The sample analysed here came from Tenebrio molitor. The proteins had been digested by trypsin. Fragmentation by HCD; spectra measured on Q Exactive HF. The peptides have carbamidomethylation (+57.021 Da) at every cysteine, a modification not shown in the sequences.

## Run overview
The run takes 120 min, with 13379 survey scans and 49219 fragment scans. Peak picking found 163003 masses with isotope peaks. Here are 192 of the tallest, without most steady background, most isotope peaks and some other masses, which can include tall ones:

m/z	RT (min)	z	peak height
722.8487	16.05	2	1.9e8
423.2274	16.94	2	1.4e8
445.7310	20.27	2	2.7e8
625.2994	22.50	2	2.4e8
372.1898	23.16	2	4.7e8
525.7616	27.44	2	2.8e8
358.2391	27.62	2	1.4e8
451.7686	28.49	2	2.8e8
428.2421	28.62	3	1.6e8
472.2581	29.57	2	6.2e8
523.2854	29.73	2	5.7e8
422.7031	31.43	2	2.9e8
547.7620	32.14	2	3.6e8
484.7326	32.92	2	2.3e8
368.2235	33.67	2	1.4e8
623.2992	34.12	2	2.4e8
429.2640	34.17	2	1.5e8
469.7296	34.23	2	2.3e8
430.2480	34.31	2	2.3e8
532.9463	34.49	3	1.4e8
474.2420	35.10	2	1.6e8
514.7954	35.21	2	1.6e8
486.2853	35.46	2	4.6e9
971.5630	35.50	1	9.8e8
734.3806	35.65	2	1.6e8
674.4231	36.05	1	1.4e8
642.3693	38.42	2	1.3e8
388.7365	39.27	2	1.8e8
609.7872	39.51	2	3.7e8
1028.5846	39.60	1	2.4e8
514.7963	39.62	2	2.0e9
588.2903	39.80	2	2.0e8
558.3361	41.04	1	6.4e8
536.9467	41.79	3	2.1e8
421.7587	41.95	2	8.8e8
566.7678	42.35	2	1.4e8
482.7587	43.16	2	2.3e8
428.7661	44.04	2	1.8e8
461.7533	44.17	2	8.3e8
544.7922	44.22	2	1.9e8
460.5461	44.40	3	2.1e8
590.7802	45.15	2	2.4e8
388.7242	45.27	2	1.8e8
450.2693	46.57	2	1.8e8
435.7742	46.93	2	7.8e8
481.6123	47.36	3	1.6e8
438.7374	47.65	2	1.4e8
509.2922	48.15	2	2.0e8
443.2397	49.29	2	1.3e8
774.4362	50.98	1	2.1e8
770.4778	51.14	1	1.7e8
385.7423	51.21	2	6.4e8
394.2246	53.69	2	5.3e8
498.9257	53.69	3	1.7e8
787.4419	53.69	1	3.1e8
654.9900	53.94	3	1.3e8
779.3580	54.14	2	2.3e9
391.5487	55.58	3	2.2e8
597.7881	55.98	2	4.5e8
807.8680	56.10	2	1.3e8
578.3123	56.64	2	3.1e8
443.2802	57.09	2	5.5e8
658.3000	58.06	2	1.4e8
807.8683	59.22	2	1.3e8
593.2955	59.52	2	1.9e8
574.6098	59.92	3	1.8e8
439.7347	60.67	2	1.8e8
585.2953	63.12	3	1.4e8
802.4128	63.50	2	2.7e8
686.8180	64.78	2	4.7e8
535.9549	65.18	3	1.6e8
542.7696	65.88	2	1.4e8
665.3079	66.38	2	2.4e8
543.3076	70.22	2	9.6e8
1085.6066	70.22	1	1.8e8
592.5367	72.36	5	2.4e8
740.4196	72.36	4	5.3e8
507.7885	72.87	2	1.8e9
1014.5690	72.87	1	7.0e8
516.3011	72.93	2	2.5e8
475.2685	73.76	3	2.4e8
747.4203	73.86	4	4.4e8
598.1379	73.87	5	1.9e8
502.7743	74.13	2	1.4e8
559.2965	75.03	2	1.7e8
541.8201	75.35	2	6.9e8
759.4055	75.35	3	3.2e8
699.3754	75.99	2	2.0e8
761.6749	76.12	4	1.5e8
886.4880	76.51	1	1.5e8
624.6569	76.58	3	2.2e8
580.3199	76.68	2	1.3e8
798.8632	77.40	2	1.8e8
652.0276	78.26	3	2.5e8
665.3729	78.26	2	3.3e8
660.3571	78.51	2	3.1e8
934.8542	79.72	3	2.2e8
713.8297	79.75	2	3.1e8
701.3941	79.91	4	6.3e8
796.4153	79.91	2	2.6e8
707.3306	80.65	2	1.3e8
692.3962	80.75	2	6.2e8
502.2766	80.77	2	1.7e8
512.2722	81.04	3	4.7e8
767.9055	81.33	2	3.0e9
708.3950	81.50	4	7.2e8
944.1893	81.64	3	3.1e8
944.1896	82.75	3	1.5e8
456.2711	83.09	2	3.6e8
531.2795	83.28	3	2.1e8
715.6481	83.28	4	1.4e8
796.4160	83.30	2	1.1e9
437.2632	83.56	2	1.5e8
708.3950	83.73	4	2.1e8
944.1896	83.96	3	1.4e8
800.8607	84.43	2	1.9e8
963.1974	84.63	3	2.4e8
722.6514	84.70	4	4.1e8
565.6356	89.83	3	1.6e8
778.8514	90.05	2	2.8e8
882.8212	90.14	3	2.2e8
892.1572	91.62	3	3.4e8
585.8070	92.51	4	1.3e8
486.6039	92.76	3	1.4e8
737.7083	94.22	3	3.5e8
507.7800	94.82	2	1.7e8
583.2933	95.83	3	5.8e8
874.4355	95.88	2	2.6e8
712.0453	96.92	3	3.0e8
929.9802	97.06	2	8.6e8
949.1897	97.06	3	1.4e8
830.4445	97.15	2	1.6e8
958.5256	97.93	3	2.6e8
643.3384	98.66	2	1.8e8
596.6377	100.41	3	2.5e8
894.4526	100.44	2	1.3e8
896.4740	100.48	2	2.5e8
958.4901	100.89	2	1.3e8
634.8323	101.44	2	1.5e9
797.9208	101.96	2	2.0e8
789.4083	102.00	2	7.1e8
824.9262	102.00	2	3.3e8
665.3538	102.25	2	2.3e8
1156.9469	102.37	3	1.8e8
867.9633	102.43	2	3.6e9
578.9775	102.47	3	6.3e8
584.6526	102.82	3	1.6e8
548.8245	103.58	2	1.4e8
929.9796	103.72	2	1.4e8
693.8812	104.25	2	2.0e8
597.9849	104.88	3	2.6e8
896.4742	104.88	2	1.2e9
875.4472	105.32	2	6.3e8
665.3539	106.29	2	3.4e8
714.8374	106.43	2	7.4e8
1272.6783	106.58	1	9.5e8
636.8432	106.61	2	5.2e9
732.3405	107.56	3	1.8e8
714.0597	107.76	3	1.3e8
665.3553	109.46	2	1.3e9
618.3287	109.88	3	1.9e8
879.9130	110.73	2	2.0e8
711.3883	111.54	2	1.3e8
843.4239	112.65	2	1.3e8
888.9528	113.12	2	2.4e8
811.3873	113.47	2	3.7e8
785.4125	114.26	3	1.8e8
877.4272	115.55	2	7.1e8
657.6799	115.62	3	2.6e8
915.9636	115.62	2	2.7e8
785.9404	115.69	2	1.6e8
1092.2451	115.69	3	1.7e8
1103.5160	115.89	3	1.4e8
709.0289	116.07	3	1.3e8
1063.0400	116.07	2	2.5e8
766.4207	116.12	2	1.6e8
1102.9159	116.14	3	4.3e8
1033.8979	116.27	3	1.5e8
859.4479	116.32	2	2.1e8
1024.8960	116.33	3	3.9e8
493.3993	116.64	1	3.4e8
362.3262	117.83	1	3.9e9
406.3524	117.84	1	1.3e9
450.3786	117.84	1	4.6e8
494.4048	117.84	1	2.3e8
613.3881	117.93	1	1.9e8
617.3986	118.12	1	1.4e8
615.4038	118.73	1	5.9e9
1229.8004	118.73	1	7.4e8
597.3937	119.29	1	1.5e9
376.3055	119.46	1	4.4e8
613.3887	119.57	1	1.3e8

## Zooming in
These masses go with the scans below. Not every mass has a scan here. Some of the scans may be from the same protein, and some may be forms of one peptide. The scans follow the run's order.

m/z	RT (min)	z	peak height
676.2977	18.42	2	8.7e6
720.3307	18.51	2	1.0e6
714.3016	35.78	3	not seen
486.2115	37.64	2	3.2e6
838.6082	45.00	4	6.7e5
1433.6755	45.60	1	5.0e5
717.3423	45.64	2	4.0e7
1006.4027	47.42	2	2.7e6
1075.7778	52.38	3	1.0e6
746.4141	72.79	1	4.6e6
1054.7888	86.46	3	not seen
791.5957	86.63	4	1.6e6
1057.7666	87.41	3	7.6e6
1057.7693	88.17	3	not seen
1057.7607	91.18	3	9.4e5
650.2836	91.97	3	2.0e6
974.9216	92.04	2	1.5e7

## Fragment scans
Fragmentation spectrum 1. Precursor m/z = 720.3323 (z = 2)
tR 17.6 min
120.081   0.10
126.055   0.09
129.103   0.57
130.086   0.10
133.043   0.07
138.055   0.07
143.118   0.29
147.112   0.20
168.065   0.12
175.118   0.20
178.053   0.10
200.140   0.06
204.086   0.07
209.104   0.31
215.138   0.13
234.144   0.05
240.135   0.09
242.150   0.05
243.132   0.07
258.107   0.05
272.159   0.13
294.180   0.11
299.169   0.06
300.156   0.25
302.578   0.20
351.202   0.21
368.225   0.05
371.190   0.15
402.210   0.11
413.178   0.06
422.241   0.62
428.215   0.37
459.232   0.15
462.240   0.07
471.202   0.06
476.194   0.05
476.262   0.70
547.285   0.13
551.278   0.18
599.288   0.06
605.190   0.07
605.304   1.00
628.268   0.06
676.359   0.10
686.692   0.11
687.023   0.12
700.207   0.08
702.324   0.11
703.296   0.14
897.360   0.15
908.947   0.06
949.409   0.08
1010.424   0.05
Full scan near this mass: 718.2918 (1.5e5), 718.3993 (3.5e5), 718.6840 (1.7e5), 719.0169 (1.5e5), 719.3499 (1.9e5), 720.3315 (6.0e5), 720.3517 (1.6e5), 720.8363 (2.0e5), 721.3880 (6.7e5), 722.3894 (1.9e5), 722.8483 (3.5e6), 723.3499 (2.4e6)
Call: no confident match

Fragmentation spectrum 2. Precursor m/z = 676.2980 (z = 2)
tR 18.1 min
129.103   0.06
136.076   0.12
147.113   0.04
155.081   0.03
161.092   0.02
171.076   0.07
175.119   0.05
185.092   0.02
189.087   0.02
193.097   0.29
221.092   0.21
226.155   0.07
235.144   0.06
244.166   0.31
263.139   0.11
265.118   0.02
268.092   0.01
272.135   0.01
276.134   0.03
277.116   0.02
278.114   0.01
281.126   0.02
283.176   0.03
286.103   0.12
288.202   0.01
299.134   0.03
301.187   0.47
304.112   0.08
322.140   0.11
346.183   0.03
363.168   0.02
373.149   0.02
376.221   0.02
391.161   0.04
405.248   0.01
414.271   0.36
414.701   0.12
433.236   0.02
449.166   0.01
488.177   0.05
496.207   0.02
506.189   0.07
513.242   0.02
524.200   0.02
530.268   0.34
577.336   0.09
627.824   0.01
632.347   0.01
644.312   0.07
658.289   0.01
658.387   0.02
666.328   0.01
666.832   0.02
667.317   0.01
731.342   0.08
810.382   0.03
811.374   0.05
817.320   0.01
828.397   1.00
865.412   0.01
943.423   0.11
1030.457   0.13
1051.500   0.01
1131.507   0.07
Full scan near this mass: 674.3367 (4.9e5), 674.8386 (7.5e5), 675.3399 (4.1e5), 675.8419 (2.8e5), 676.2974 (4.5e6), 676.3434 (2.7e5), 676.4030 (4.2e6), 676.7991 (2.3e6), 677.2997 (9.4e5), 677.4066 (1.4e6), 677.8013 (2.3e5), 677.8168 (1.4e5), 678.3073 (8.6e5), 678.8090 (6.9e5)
Call: GYTSDPSNPSGNR
Confidence in the match: 0.99
Other contenders: nothing close
Fragment assignments:
- immonium Y, 136.076
- internal TS-CO, 161.092
- internal TS-H2O, 171.076
- y1, 175.119
- internal PS, 185.092
- internal TS, 189.087
- a2, 193.097
- b2, 221.092
- internal YT, 265.118
- y2-NH3, 272.135
- internal PSN-H2O, 281.126
- internal TSD-H2O, 286.103
- internal PSN, 299.134
- internal TSD, 304.112
- b3, 322.140
- y3, 346.183
- b4-H2O, 391.161
- y8++, 414.701
- a5, 496.207
- b5-H2O, 506.189
- y5-NH3, 513.242
- b5, 524.200
- y5, 530.268
- y6, 644.312
- y7, 731.342
- y8-H2O, 810.382
- y8-NH3, 811.374
- y8, 828.397
- y9, 943.423
- y10, 1030.457
- y11, 1131.507

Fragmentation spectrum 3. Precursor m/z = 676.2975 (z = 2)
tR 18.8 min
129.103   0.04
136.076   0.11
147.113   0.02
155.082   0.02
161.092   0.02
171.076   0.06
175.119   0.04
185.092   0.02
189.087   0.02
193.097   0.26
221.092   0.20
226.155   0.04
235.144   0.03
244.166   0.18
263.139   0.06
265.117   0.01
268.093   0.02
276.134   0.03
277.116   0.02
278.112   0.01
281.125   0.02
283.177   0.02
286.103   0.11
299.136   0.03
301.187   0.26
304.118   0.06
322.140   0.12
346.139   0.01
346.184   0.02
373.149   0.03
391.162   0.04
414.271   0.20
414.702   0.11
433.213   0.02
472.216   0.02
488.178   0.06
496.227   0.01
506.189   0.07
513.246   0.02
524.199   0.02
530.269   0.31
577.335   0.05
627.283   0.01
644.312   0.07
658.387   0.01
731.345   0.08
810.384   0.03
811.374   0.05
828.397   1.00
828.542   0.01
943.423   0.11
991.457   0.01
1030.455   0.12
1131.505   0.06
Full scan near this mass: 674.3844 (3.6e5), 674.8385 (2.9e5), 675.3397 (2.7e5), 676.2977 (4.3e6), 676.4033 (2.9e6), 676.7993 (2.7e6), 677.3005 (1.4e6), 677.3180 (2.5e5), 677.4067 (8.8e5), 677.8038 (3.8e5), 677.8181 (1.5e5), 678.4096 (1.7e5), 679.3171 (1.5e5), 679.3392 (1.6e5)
The same precursor as scan 2. Recurring here: that scan's y5, y6, y7, y8, y8++, y9, y10 and y11.
Call: GYTSDPSNPSGNR
Confidence in the match: 0.99
Other contenders: nothing close
Fragment assignments:
- immonium Y, 136.076
- internal TS-CO, 161.092
- internal TS-H2O, 171.076
- y1, 175.119
- internal PS, 185.092
- internal TS, 189.087
- a2, 193.097
- b2, 221.092
- internal YT, 265.117
- internal PSN-H2O, 281.125
- internal PSN, 299.136
- b3, 322.140
- y3, 346.184
- b4-H2O, 391.162
- y8++, 414.702
- y4, 433.213
- y9++, 472.216
- b5-H2O, 506.189
- y5-NH3, 513.246
- b5, 524.199
- y5, 530.269
- y6-NH3, 627.283
- y6, 644.312
- y7, 731.345
- y8-H2O, 810.384
- y8-NH3, 811.374
- y8, 828.397
- y9, 943.423
- y10, 1030.455
- y11, 1131.505

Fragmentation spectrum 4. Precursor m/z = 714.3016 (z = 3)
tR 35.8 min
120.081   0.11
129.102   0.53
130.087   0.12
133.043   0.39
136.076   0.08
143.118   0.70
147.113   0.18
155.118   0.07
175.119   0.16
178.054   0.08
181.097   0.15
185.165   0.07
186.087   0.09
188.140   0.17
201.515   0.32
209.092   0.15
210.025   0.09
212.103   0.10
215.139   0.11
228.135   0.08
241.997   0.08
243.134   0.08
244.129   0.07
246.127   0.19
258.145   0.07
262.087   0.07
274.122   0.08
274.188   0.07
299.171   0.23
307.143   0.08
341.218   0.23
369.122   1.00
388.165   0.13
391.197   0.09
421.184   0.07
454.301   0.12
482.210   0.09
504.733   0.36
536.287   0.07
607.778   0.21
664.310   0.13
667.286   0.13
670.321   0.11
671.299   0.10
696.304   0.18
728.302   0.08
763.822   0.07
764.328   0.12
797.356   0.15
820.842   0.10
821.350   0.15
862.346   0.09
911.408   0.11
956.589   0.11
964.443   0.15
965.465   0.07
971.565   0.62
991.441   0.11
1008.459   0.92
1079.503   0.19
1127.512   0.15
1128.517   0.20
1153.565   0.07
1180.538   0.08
Call: EPCLNADCTAPNTCTCKK with an M+1 precursor
Confidence in the match: 0.99
Other contenders: nothing close
Fragment assignments:
- y1-H2O, 129.102
- y1-NH3, 130.087
- immonium C(cam), 133.043
- y1, 147.113
- b2-H2O, 209.092
- internal LNA, 299.171
- b3-H2O, 369.122
- internal CLN, 388.165
- b4-H2O, 482.210
- y8++, 504.733
- y4, 536.287
- b6-H2O, 667.286
- y12++, 728.302
- y13++, 763.822
- y13++ iso1, 764.328
- y6, 797.356
- y14++, 820.842
- y14++ iso1, 821.350
- y7, 911.408
- y8-NH3, 991.441
- y8, 1008.459
- y9, 1079.503
- y10, 1180.538

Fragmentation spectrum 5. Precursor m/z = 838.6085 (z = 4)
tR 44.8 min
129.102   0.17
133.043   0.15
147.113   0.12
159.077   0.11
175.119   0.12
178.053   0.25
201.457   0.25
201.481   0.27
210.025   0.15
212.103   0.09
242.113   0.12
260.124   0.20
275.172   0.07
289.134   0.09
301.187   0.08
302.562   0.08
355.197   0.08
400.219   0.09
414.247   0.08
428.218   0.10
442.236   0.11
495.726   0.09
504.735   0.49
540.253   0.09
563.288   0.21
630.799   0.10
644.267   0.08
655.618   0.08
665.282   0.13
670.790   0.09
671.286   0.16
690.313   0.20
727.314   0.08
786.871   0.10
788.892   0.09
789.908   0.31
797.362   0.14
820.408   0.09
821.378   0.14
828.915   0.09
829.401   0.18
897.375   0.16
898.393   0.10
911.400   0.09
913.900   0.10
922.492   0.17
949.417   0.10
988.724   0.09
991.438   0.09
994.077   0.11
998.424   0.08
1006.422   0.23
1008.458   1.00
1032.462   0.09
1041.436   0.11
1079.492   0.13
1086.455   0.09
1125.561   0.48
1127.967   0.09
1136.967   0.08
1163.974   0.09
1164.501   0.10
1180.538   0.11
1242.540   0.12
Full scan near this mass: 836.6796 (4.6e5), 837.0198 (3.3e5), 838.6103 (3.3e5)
Call: TGTICEPHCREPCLNADCTAPNTCTCKK
Confidence in the match: 0.90
Other contenders: nothing close
Fragment assignments:
- y1-H2O, 129.102
- immonium C(cam), 133.043
- y1, 147.113
- b2, 159.077
- internal PN, 212.103
- b3-H2O, 242.113
- b3, 260.124
- internal CK, 289.134
- b4-H2O, 355.197
- y8-H2O++, 495.726
- y8++, 504.735
- y9++, 540.253
- b6-H2O, 644.267
- y11++, 670.790
- b11++, 671.286
- y6, 797.362
- y22+++, 897.375
- y7, 911.400
- y8-NH3, 991.438
- b17++, 1006.422
- y8, 1008.458
- y9, 1079.492
- b18++, 1086.455
- b19-H2O++, 1127.967
- b19++, 1136.967
- b20-NH3++, 1163.974
- y10, 1180.538

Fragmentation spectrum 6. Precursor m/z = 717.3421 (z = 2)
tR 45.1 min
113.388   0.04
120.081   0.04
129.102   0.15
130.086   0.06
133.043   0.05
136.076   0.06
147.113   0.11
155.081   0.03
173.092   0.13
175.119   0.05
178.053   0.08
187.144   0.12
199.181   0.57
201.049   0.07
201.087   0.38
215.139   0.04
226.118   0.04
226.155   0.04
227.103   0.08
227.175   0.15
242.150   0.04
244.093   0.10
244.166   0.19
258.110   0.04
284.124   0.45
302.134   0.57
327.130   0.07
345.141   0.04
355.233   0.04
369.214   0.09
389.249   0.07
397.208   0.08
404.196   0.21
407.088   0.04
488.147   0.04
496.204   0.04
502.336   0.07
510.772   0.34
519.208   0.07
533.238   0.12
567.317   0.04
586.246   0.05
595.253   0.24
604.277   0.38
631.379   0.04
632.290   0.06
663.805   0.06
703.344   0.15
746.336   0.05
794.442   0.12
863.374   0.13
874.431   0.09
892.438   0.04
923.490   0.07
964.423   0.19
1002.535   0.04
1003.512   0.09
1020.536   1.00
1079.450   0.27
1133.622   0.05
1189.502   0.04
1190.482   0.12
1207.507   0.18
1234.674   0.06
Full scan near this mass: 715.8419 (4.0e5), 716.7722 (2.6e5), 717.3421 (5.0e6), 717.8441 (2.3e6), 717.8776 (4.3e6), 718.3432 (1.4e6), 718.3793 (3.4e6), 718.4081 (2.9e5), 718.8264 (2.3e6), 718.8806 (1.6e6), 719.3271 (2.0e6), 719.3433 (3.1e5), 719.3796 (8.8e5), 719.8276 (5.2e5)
Call: LIQDTCVAECPK
Confidence in the match: 0.99
Other contenders: nothing close
Fragment assignments:
- y1-H2O, 129.102
- y1-NH3, 130.086
- immonium C(cam), 133.043
- y1, 147.113
- a2, 199.181
- y2-H2O, 226.155
- b2, 227.175
- y2, 244.166
- internal QDT-H2O, 327.130
- internal QDT, 345.141
- b3, 355.233
- y3, 404.196
- y4, 533.238
- y10-H2O++, 595.253
- y5, 604.277
- y6, 703.344
- y7, 863.374
- y8, 964.423
- y9, 1079.450
- y10-H2O, 1189.502
- y10-NH3, 1190.482
- y10, 1207.507
Likely co-fragmented peptide: AETLPEYELNKK, charge 2, m/z 717.88; its peaks: b2 201.087, b3 302.134, y3 389.249, y4 502.336, y5 631.379, y6 794.442, y7 923.490, y8 1020.536, y9 1133.622, y10 1234.674

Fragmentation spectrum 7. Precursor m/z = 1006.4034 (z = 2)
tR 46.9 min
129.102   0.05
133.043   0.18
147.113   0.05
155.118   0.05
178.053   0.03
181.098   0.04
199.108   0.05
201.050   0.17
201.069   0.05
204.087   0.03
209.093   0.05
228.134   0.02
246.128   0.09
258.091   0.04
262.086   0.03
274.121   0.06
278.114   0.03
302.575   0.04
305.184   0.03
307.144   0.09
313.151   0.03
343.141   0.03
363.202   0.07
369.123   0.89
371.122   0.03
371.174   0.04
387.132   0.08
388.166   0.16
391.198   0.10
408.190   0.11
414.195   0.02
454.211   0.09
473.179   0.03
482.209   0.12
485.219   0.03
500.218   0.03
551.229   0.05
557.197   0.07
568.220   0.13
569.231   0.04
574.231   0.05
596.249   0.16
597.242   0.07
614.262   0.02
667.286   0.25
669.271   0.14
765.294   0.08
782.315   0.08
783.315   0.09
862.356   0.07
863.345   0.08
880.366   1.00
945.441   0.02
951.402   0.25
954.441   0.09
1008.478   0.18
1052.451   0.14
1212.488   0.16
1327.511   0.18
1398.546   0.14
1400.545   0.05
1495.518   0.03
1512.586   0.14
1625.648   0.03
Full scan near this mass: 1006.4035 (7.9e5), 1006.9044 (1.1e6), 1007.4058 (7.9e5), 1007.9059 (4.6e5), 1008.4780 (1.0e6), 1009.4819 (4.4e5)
Call: EPCLNADCTAPNTCTCK
Confidence in the match: 0.99
Other contenders: nothing close
Fragment assignments:
- y1-H2O, 129.102
- immonium C(cam), 133.043
- y1, 147.113
- a2, 199.108
- b2-H2O, 209.093
- internal LN, 228.134
- internal CL-CO, 246.128
- internal PC, 258.091
- internal CT, 262.086
- internal CL, 274.121
- y2, 307.144
- internal PNT, 313.151
- b3-H2O, 369.123
- internal PCL, 371.174
- b3, 387.132
- internal CLN, 388.166
- y3, 408.190
- internal PNTC, 473.179
- b4-H2O, 482.209
- internal PCLN, 485.219
- b4, 500.218
- y4, 568.220
- internal PNTCT, 574.231
- b5-H2O, 596.249
- b5-NH3, 597.242
- b5, 614.262
- b6-H2O, 667.286
- y5, 669.271
- y6-H2O, 765.294
- b7-H2O, 782.315
- y6, 783.315
- y7-H2O, 862.356
- y7-NH3, 863.345
- y7, 880.366
- y8, 951.402
- y9, 1052.451
- y10, 1212.488
- y11, 1327.511
- y12, 1398.546
- y13, 1512.586
- y14, 1625.648

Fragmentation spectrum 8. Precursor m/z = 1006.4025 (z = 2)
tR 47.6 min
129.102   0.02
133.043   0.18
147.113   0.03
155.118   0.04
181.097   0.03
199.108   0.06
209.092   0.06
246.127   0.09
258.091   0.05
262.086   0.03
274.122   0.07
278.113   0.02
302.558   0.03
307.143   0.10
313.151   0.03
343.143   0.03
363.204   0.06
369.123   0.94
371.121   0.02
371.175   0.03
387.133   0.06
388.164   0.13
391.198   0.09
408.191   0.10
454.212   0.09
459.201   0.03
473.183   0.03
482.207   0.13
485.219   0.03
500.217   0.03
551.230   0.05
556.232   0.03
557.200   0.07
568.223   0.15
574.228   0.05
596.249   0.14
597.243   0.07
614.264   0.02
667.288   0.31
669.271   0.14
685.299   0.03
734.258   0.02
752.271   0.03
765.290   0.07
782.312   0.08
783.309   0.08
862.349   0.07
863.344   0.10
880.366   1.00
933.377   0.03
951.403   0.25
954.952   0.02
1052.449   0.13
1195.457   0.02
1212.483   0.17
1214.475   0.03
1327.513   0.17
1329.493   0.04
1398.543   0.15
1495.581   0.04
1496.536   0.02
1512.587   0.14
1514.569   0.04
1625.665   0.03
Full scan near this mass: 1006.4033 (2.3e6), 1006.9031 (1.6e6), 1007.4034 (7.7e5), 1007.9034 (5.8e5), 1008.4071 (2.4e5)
Same precursor as scan 7. The peaks in common include scan 7's y7, y8, y9, y10, y11, y12, y13 and y14.
Call: EPCLNADCTAPNTCTCK
Confidence in the match: 0.99
Other contenders: nothing close
Fragment assignments:
- y1-H2O, 129.102
- immonium C(cam), 133.043
- y1, 147.113
- a2, 199.108
- b2-H2O, 209.092
- internal CL-CO, 246.127
- internal PC, 258.091
- internal CT, 262.086
- internal CL, 274.122
- y2, 307.143
- internal PNT, 313.151
- b3-H2O, 369.123
- internal PCL, 371.175
- b3, 387.133
- internal CLN, 388.164
- y3, 408.191
- internal CLNA, 459.201
- internal PNTC, 473.183
- b4-H2O, 482.207
- internal PCLN, 485.219
- b4, 500.217
- y4, 568.223
- internal PNTCT, 574.228
- b5-H2O, 596.249
- b5, 614.264
- b6-H2O, 667.288
- y5, 669.271
- b6, 685.299
- internal PNTCTC, 734.258
- b7-H2O, 782.312
- y6, 783.309
- y7-H2O, 862.349
- y7-NH3, 863.344
- y7, 880.366
- y8, 951.403
- y9, 1052.449
- y10-NH3, 1195.457
- y10, 1212.483
- y11, 1327.513
- y12, 1398.543
- y13, 1512.587
- y14, 1625.665

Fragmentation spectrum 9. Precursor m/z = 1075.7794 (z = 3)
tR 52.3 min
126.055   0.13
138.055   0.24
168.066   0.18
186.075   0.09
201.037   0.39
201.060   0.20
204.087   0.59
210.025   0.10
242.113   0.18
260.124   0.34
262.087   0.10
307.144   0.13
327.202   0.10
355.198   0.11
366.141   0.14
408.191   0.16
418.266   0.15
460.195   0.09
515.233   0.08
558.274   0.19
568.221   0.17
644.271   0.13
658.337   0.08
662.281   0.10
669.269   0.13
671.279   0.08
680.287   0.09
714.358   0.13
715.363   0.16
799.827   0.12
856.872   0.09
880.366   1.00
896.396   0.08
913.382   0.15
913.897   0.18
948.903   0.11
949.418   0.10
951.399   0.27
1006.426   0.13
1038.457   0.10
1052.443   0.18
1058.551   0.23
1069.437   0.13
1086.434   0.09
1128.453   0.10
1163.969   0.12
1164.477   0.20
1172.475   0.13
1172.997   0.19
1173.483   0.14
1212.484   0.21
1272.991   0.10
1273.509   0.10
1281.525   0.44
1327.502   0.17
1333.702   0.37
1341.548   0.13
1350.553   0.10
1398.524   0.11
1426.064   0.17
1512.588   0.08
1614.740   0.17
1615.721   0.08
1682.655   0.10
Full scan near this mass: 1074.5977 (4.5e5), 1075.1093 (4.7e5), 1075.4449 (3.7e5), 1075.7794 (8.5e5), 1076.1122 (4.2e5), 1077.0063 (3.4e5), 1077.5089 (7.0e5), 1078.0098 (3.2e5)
Call: TGTICEPHCREPCLNADCTAPNTCTCK with an M+2 precursor
Confidence in the match: 0.99
Other contenders: nothing close
Fragment assignments:
- b3-H2O, 242.113
- b3, 260.124
- internal CT, 262.087
- y2, 307.144
- b4-H2O, 355.198
- y3, 408.191
- b5-H2O, 515.233
- y4, 568.221
- b6-H2O, 644.271
- b6, 662.281
- y5, 669.269
- b11++, 671.279
- b13++, 799.827
- y7, 880.366
- b8, 896.396
- b15++, 913.382
- b16++, 948.903
- y8, 951.399
- b17++, 1006.426
- y9, 1052.443
- p-NH3+++, 1069.437
- b18++, 1086.434
- b19-NH3++, 1128.453
- b20-NH3++, 1163.969
- y19++, 1164.477
- b20++, 1172.475
- y10, 1212.484
- y21-NH3++, 1272.991
- y21++, 1281.525
- y11, 1327.502
- b11, 1341.548
- y12, 1398.524
- y23++, 1426.064
- y13, 1512.588

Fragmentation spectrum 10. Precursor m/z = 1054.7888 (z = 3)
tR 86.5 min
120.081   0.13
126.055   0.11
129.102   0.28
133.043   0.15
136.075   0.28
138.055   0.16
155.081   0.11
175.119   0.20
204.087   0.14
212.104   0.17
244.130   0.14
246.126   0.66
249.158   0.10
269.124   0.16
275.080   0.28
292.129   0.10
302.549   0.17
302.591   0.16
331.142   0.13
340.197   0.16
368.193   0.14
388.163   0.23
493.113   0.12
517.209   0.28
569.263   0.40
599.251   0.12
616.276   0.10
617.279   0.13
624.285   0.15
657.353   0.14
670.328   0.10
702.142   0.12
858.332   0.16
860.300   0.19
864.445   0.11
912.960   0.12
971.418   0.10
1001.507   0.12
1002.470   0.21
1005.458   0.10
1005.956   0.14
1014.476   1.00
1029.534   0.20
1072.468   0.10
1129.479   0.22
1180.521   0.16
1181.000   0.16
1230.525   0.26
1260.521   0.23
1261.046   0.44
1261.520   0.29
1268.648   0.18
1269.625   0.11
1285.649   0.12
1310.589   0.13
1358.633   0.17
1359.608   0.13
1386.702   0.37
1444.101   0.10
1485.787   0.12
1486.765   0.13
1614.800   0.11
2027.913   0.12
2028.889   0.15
Call: CIGPNVCGCDPGWTLDKTGTICEPHCR with an M+2 precursor
Confidence in the match: 0.95
Other contenders: nothing close
Fragment assignments:
- a1, 133.043
- y1, 175.119
- a2, 246.126
- internal GPN, 269.124
- b3, 331.142
- internal GPNV, 368.193
- internal CGCD, 493.113
- y4, 569.263
- b6-NH3, 624.285
- y6, 858.332
- y7, 971.418
- y17-H2O++, 1005.458
- y17-NH3++, 1005.956
- y17++, 1014.476
- y8, 1072.468
- y9, 1129.479
- y20++, 1180.521
- y10, 1230.525
- y21++, 1260.521
- y11, 1358.633
- y25++, 1444.101
- y17, 2027.913

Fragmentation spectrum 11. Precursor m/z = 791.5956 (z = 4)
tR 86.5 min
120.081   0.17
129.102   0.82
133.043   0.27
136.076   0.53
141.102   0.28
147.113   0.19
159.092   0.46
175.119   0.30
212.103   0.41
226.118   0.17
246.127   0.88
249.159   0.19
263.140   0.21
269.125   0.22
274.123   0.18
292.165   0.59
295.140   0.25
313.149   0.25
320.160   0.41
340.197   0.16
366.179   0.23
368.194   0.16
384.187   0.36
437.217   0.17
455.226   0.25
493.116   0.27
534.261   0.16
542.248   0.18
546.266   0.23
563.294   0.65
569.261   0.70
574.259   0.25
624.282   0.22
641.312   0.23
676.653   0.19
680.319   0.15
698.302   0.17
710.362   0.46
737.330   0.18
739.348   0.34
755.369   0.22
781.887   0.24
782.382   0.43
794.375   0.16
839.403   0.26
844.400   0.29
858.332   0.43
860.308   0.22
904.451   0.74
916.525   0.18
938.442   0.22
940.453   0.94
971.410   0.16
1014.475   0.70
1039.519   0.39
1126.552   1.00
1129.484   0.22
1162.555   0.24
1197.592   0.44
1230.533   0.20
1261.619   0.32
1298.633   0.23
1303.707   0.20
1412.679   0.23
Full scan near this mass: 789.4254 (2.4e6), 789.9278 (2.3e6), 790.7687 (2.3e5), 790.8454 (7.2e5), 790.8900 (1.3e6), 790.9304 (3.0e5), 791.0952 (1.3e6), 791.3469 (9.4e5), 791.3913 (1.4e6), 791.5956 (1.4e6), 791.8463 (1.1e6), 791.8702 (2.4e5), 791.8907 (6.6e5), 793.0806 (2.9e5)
Call: CIGPNVCGCDPGWTLDKTGTICEPHCR with an M+3 precursor
Confidence in the match: 0.99
Other contenders: nothing close
Fragment assignments:
- a1, 133.043
- immonium W, 159.092
- y1, 175.119
- a2, 246.127
- internal GPN, 269.125
- b2, 274.123
- internal GPNV, 368.194
- internal CGCD, 493.116
- b5, 542.248
- y4, 569.261
- b6-NH3, 624.282
- b6, 641.312
- y17+++, 676.653
- y5, 698.302
- y12++, 737.330
- y14++, 844.400
- y6, 858.332
- y7, 971.410
- y17++, 1014.475
- y9, 1129.484
- y10, 1230.533

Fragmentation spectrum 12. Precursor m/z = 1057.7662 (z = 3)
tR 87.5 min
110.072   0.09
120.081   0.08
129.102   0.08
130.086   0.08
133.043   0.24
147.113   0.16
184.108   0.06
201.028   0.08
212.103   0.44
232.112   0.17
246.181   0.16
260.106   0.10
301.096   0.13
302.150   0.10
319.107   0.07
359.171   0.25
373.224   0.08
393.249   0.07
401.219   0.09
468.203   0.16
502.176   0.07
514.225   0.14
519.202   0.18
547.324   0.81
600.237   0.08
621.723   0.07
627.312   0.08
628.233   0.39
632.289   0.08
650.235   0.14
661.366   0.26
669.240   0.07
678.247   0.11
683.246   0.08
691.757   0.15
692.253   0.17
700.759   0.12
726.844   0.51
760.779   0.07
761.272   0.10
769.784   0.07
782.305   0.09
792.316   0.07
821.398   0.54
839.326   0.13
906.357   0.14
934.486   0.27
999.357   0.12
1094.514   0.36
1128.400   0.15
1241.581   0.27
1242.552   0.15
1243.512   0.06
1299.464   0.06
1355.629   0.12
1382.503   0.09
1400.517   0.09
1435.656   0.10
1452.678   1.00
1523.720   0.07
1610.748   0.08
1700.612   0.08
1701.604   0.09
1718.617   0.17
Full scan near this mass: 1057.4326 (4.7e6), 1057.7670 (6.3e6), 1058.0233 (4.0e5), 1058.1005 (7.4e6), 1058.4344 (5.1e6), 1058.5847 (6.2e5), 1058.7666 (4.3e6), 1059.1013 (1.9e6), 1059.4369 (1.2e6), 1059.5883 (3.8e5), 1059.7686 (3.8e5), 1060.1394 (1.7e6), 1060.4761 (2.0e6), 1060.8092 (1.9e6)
Call: CVAHCPGGCENGTCSAPNFCICNPGFVK with an M+1 precursor
Confidence in the match: 0.99
Other contenders: nothing close
Fragment assignments:
- immonium H, 110.072
- immonium F, 120.081
- y1-H2O, 129.102
- y1-NH3, 130.086
- a1, 133.043
- y1, 147.113
- internal PN-CO, 184.108
- internal PN, 212.103
- a2, 232.112
- y2, 246.181
- b2, 260.106
- internal GTC-H2O, 301.096
- internal PGF, 302.150
- internal GTC, 319.107
- internal PNF, 359.171
- y3, 393.249
- internal PGFV, 401.219
- b4, 468.203
- internal PNFC, 519.202
- y5, 547.324
- a5, 600.237
- b11++, 621.723
- b5, 628.233
- internal PNFCI, 632.289
- b12++, 650.235
- y6, 661.366
- b13-H2O++, 691.757
- b13-NH3++, 692.253
- b13++, 700.759
- y12++, 726.844
- b7, 782.305
- internal PNFCIC, 792.316
- y7, 821.398
- b8, 839.326
- y8, 934.486
- b9, 999.357
- y9, 1094.514
- b10, 1128.400
- y10, 1241.581
- b12, 1299.464
- y11, 1355.629
- b13-H2O, 1382.503
- b13, 1400.517
- y12-NH3, 1435.656
- y12, 1452.678
- y13, 1523.720
- y14, 1610.748
- b16-H2O, 1700.612
- b16-NH3, 1701.604
- b16, 1718.617

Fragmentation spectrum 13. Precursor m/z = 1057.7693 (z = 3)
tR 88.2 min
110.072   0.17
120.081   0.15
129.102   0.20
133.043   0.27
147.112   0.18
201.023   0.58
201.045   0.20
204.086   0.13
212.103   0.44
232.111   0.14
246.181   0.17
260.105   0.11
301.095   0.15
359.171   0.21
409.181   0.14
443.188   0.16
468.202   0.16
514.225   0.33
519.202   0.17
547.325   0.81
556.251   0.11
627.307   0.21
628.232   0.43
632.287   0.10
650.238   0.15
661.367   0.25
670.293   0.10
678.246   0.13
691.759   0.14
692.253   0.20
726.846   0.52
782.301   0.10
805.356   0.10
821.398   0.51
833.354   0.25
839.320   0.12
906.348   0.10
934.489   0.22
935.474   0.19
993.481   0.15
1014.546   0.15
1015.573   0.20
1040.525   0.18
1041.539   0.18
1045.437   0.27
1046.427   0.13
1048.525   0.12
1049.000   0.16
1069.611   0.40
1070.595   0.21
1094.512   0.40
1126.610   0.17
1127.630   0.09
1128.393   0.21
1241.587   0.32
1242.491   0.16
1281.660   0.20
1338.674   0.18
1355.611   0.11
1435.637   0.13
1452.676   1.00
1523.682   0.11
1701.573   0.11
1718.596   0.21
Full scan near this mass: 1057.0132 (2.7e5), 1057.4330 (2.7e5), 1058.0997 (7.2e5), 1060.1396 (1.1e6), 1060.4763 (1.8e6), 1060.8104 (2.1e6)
Call: CVAHCPGGCENGTCSAPNFCICNPGFVK with an M+1 precursor
Confidence in the match: 0.99
Other contenders: nothing close
Fragment assignments:
- immonium H, 110.072
- immonium F, 120.081
- y1-H2O, 129.102
- a1, 133.043
- y1, 147.112
- internal PN, 212.103
- a2, 232.111
- y2, 246.181
- b2, 260.105
- internal PNF, 359.171
- b4, 468.202
- internal PNFC, 519.202
- y5, 547.325
- b5, 628.232
- internal PNFCI, 632.287
- b12++, 650.238
- y6, 661.367
- b13-H2O++, 691.759
- b13-NH3++, 692.253
- y12++, 726.846
- b7, 782.301
- y7, 821.398
- b8, 839.320
- y8, 934.489
- y9, 1094.512
- b10, 1128.393
- y10, 1241.587
- y11, 1355.611
- y12-NH3, 1435.637
- y12, 1452.676
- b16-NH3, 1701.573
- b16, 1718.596

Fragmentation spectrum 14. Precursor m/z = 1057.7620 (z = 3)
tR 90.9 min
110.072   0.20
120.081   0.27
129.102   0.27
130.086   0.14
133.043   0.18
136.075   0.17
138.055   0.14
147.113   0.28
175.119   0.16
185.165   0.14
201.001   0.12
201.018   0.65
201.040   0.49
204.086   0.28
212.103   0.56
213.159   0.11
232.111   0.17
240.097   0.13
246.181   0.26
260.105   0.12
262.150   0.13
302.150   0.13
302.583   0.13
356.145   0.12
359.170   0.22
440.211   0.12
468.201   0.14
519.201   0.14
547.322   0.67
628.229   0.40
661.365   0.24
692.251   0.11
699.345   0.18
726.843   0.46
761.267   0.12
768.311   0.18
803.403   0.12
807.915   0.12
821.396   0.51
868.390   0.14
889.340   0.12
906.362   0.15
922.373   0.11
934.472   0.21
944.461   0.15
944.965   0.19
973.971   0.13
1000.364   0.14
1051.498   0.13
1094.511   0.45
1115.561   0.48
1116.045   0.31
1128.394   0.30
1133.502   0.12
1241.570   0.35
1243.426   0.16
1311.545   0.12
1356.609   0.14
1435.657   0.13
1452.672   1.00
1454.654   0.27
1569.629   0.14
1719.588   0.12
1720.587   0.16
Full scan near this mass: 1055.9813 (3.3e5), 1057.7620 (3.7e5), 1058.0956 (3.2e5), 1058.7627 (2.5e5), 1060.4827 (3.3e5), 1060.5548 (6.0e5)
Call: CVAHCPGGCEN[+0.9840]GTCSAPNFCICNPGFVK
Confidence in the match: 0.98
Other contenders: nothing close
Fragment assignments:
- immonium H, 110.072
- immonium F, 120.081
- y1-H2O, 129.102
- y1-NH3, 130.086
- a1, 133.043
- y1, 147.113
- internal PN, 212.103
- a2, 232.111
- y2, 246.181
- b2, 260.105
- internal PGF, 302.150
- internal PNF, 359.170
- b4, 468.201
- internal PNFC, 519.201
- y5, 547.322
- b5, 628.229
- y6, 661.365
- b13-H2O++, 692.251
- y12++, 726.843
- y7, 821.396
- y8, 934.472
- y9, 1094.511
- b10, 1128.394
- y10, 1241.570
- b11, 1243.426
- y12-NH3, 1435.657
- y12, 1452.672
- b16, 1719.588
- b16 iso1, 1720.587

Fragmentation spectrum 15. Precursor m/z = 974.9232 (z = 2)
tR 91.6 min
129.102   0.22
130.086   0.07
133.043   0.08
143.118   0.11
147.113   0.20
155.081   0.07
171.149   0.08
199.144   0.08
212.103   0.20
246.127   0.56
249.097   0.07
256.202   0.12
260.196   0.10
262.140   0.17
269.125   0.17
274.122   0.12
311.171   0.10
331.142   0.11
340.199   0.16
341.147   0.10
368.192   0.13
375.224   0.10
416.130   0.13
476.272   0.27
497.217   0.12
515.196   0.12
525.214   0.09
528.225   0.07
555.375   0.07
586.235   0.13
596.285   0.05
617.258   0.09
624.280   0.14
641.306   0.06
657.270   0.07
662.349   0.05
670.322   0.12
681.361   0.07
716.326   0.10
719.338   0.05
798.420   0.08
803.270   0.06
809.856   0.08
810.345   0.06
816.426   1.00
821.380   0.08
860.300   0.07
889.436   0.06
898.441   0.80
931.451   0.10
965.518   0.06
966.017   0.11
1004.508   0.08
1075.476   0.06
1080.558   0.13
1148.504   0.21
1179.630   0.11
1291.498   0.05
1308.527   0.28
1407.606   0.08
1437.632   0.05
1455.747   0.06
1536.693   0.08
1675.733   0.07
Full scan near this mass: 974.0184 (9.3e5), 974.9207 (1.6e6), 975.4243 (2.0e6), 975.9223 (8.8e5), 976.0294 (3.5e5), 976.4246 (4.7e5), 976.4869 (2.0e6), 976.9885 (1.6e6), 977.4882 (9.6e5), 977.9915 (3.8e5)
Call: CIGPNVCGCDPGWTLDK
Confidence in the match: 0.99
Other contenders: nothing close
Fragment assignments:
- y1-H2O, 129.102
- y1-NH3, 130.086
- a1, 133.043
- y1, 147.113
- internal GP, 155.081
- internal PN, 212.103
- a2, 246.127
- y2, 262.140
- internal GPN, 269.125
- b2, 274.122
- internal PNV, 311.171
- b3, 331.142
- internal GPNV, 368.192
- y3, 375.224
- y4, 476.272
- b5-NH3, 525.214
- internal PNVCG, 528.225
- b6-NH3, 624.280
- b6, 641.306
- y5, 662.349
- internal PGWTLD, 670.322
- y7-H2O, 798.420
- y14++, 809.856
- y7, 816.426
- y8, 931.451
- y10, 1148.504
- y11-NH3, 1291.498
- y11, 1308.527
- y12, 1407.606
- y15, 1675.733

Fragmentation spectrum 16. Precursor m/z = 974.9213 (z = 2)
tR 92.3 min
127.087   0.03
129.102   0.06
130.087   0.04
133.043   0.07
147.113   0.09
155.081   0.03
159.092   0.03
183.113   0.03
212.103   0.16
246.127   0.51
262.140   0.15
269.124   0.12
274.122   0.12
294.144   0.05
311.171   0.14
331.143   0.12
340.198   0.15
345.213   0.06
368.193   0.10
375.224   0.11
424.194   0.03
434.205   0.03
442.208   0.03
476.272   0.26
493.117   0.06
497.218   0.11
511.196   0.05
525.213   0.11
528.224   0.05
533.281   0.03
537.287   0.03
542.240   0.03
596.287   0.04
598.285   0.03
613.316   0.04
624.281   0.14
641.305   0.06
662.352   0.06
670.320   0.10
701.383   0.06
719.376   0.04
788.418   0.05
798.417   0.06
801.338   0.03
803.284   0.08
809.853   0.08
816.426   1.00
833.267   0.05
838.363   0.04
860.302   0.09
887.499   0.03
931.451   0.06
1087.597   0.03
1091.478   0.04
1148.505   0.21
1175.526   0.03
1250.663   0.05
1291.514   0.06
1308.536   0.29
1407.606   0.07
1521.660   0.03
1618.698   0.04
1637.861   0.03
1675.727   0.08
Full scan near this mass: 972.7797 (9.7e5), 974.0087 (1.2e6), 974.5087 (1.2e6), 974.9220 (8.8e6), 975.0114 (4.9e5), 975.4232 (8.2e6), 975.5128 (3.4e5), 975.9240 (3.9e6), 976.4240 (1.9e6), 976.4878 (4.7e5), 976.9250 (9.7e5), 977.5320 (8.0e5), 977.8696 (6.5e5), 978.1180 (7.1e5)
Same precursor as scan 15. The peaks in common include that scan's y5, y7, y8, y10, y11, y12, y14++ and y15.
Call: CIGPNVCGCDPGWTLDK
Confidence in the match: 0.99
Other contenders: nothing close
Fragment assignments:
- internal GP-CO, 127.087
- y1-H2O, 129.102
- y1-NH3, 130.087
- a1, 133.043
- y1, 147.113
- internal GP, 155.081
- immonium W, 159.092
- internal PN, 212.103
- a2, 246.127
- y2, 262.140
- internal GPN, 269.124
- b2, 274.122
- internal PNV, 311.171
- b3, 331.143
- internal GPNV, 368.193
- y3, 375.224
- internal PGWT, 442.208
- y4, 476.272
- internal CGCD, 493.117
- b5-NH3, 525.213
- internal PNVCG, 528.224
- b5, 542.240
- a6, 613.316
- b6-NH3, 624.281
- b6, 641.305
- y5, 662.352
- internal PGWTLD, 670.320
- y6, 719.376
- y7-H2O, 798.417
- b7, 801.338
- y14++, 809.853
- y7, 816.426
- y15++, 838.363
- y8, 931.451
- y9, 1091.478
- y10, 1148.505
- y11-NH3, 1291.514
- y11, 1308.536
- y12, 1407.606
- y14, 1618.698
- y15, 1675.727

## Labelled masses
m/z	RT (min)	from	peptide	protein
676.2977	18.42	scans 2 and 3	GYTSDPSNPSGNR	EMI domain-containing protein (A0A8J6LBA3)
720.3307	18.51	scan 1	no label	-
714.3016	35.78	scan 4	EPCLNADCTAPNTCTCKK with an M+1 precursor	EMI domain-containing protein (A0A8J6LBA3)
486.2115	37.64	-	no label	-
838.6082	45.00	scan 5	TGTICEPHCREPCLNADCTAPNTCTCKK	EMI domain-containing protein (A0A8J6LBA3)
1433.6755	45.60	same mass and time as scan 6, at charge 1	LIQDTCVAECPK	EMI domain-containing protein (A0A8J6LBA3)
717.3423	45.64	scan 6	LIQDTCVAECPK	EMI domain-containing protein (A0A8J6LBA3)
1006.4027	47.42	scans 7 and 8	EPCLNADCTAPNTCTCK	EMI domain-containing protein (A0A8J6LBA3)
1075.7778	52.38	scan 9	TGTICEPHCREPCLNADCTAPNTCTCK with an M+2 precursor	EMI domain-containing protein (A0A8J6LBA3)
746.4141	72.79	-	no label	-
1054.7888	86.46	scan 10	CIGPNVCGCDPGWTLDKTGTICEPHCR with an M+2 precursor	EMI domain-containing protein (A0A8J6LBA3)
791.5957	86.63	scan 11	CIGPNVCGCDPGWTLDKTGTICEPHCR with an M+3 precursor	EMI domain-containing protein (A0A8J6LBA3)
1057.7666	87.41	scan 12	CVAHCPGGCENGTCSAPNFCICNPGFVK with an M+1 precursor	EMI domain-containing protein (A0A8J6LBA3)
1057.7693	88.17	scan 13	CVAHCPGGCENGTCSAPNFCICNPGFVK with an M+1 precursor	EMI domain-containing protein (A0A8J6LBA3)
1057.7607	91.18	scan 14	CVAHCPGGCEN[+0.9840]GTCSAPNFCICNPGFVK	EMI domain-containing protein (A0A8J6LBA3)
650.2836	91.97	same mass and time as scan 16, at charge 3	CIGPNVCGCDPGWTLDK	EMI domain-containing protein (A0A8J6LBA3)
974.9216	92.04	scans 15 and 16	CIGPNVCGCDPGWTLDK	EMI domain-containing protein (A0A8J6LBA3)

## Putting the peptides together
- Scans 2, 3, 4, 5, 6, 7, 8, 9, 10, 11, 12, 13, 14, 15 and 16: 9 peptides of EMI domain-containing protein (GEV33_009888, A0A8J6LBA3). These scans cover residues 722-733 and 740-825 of its 853 residues.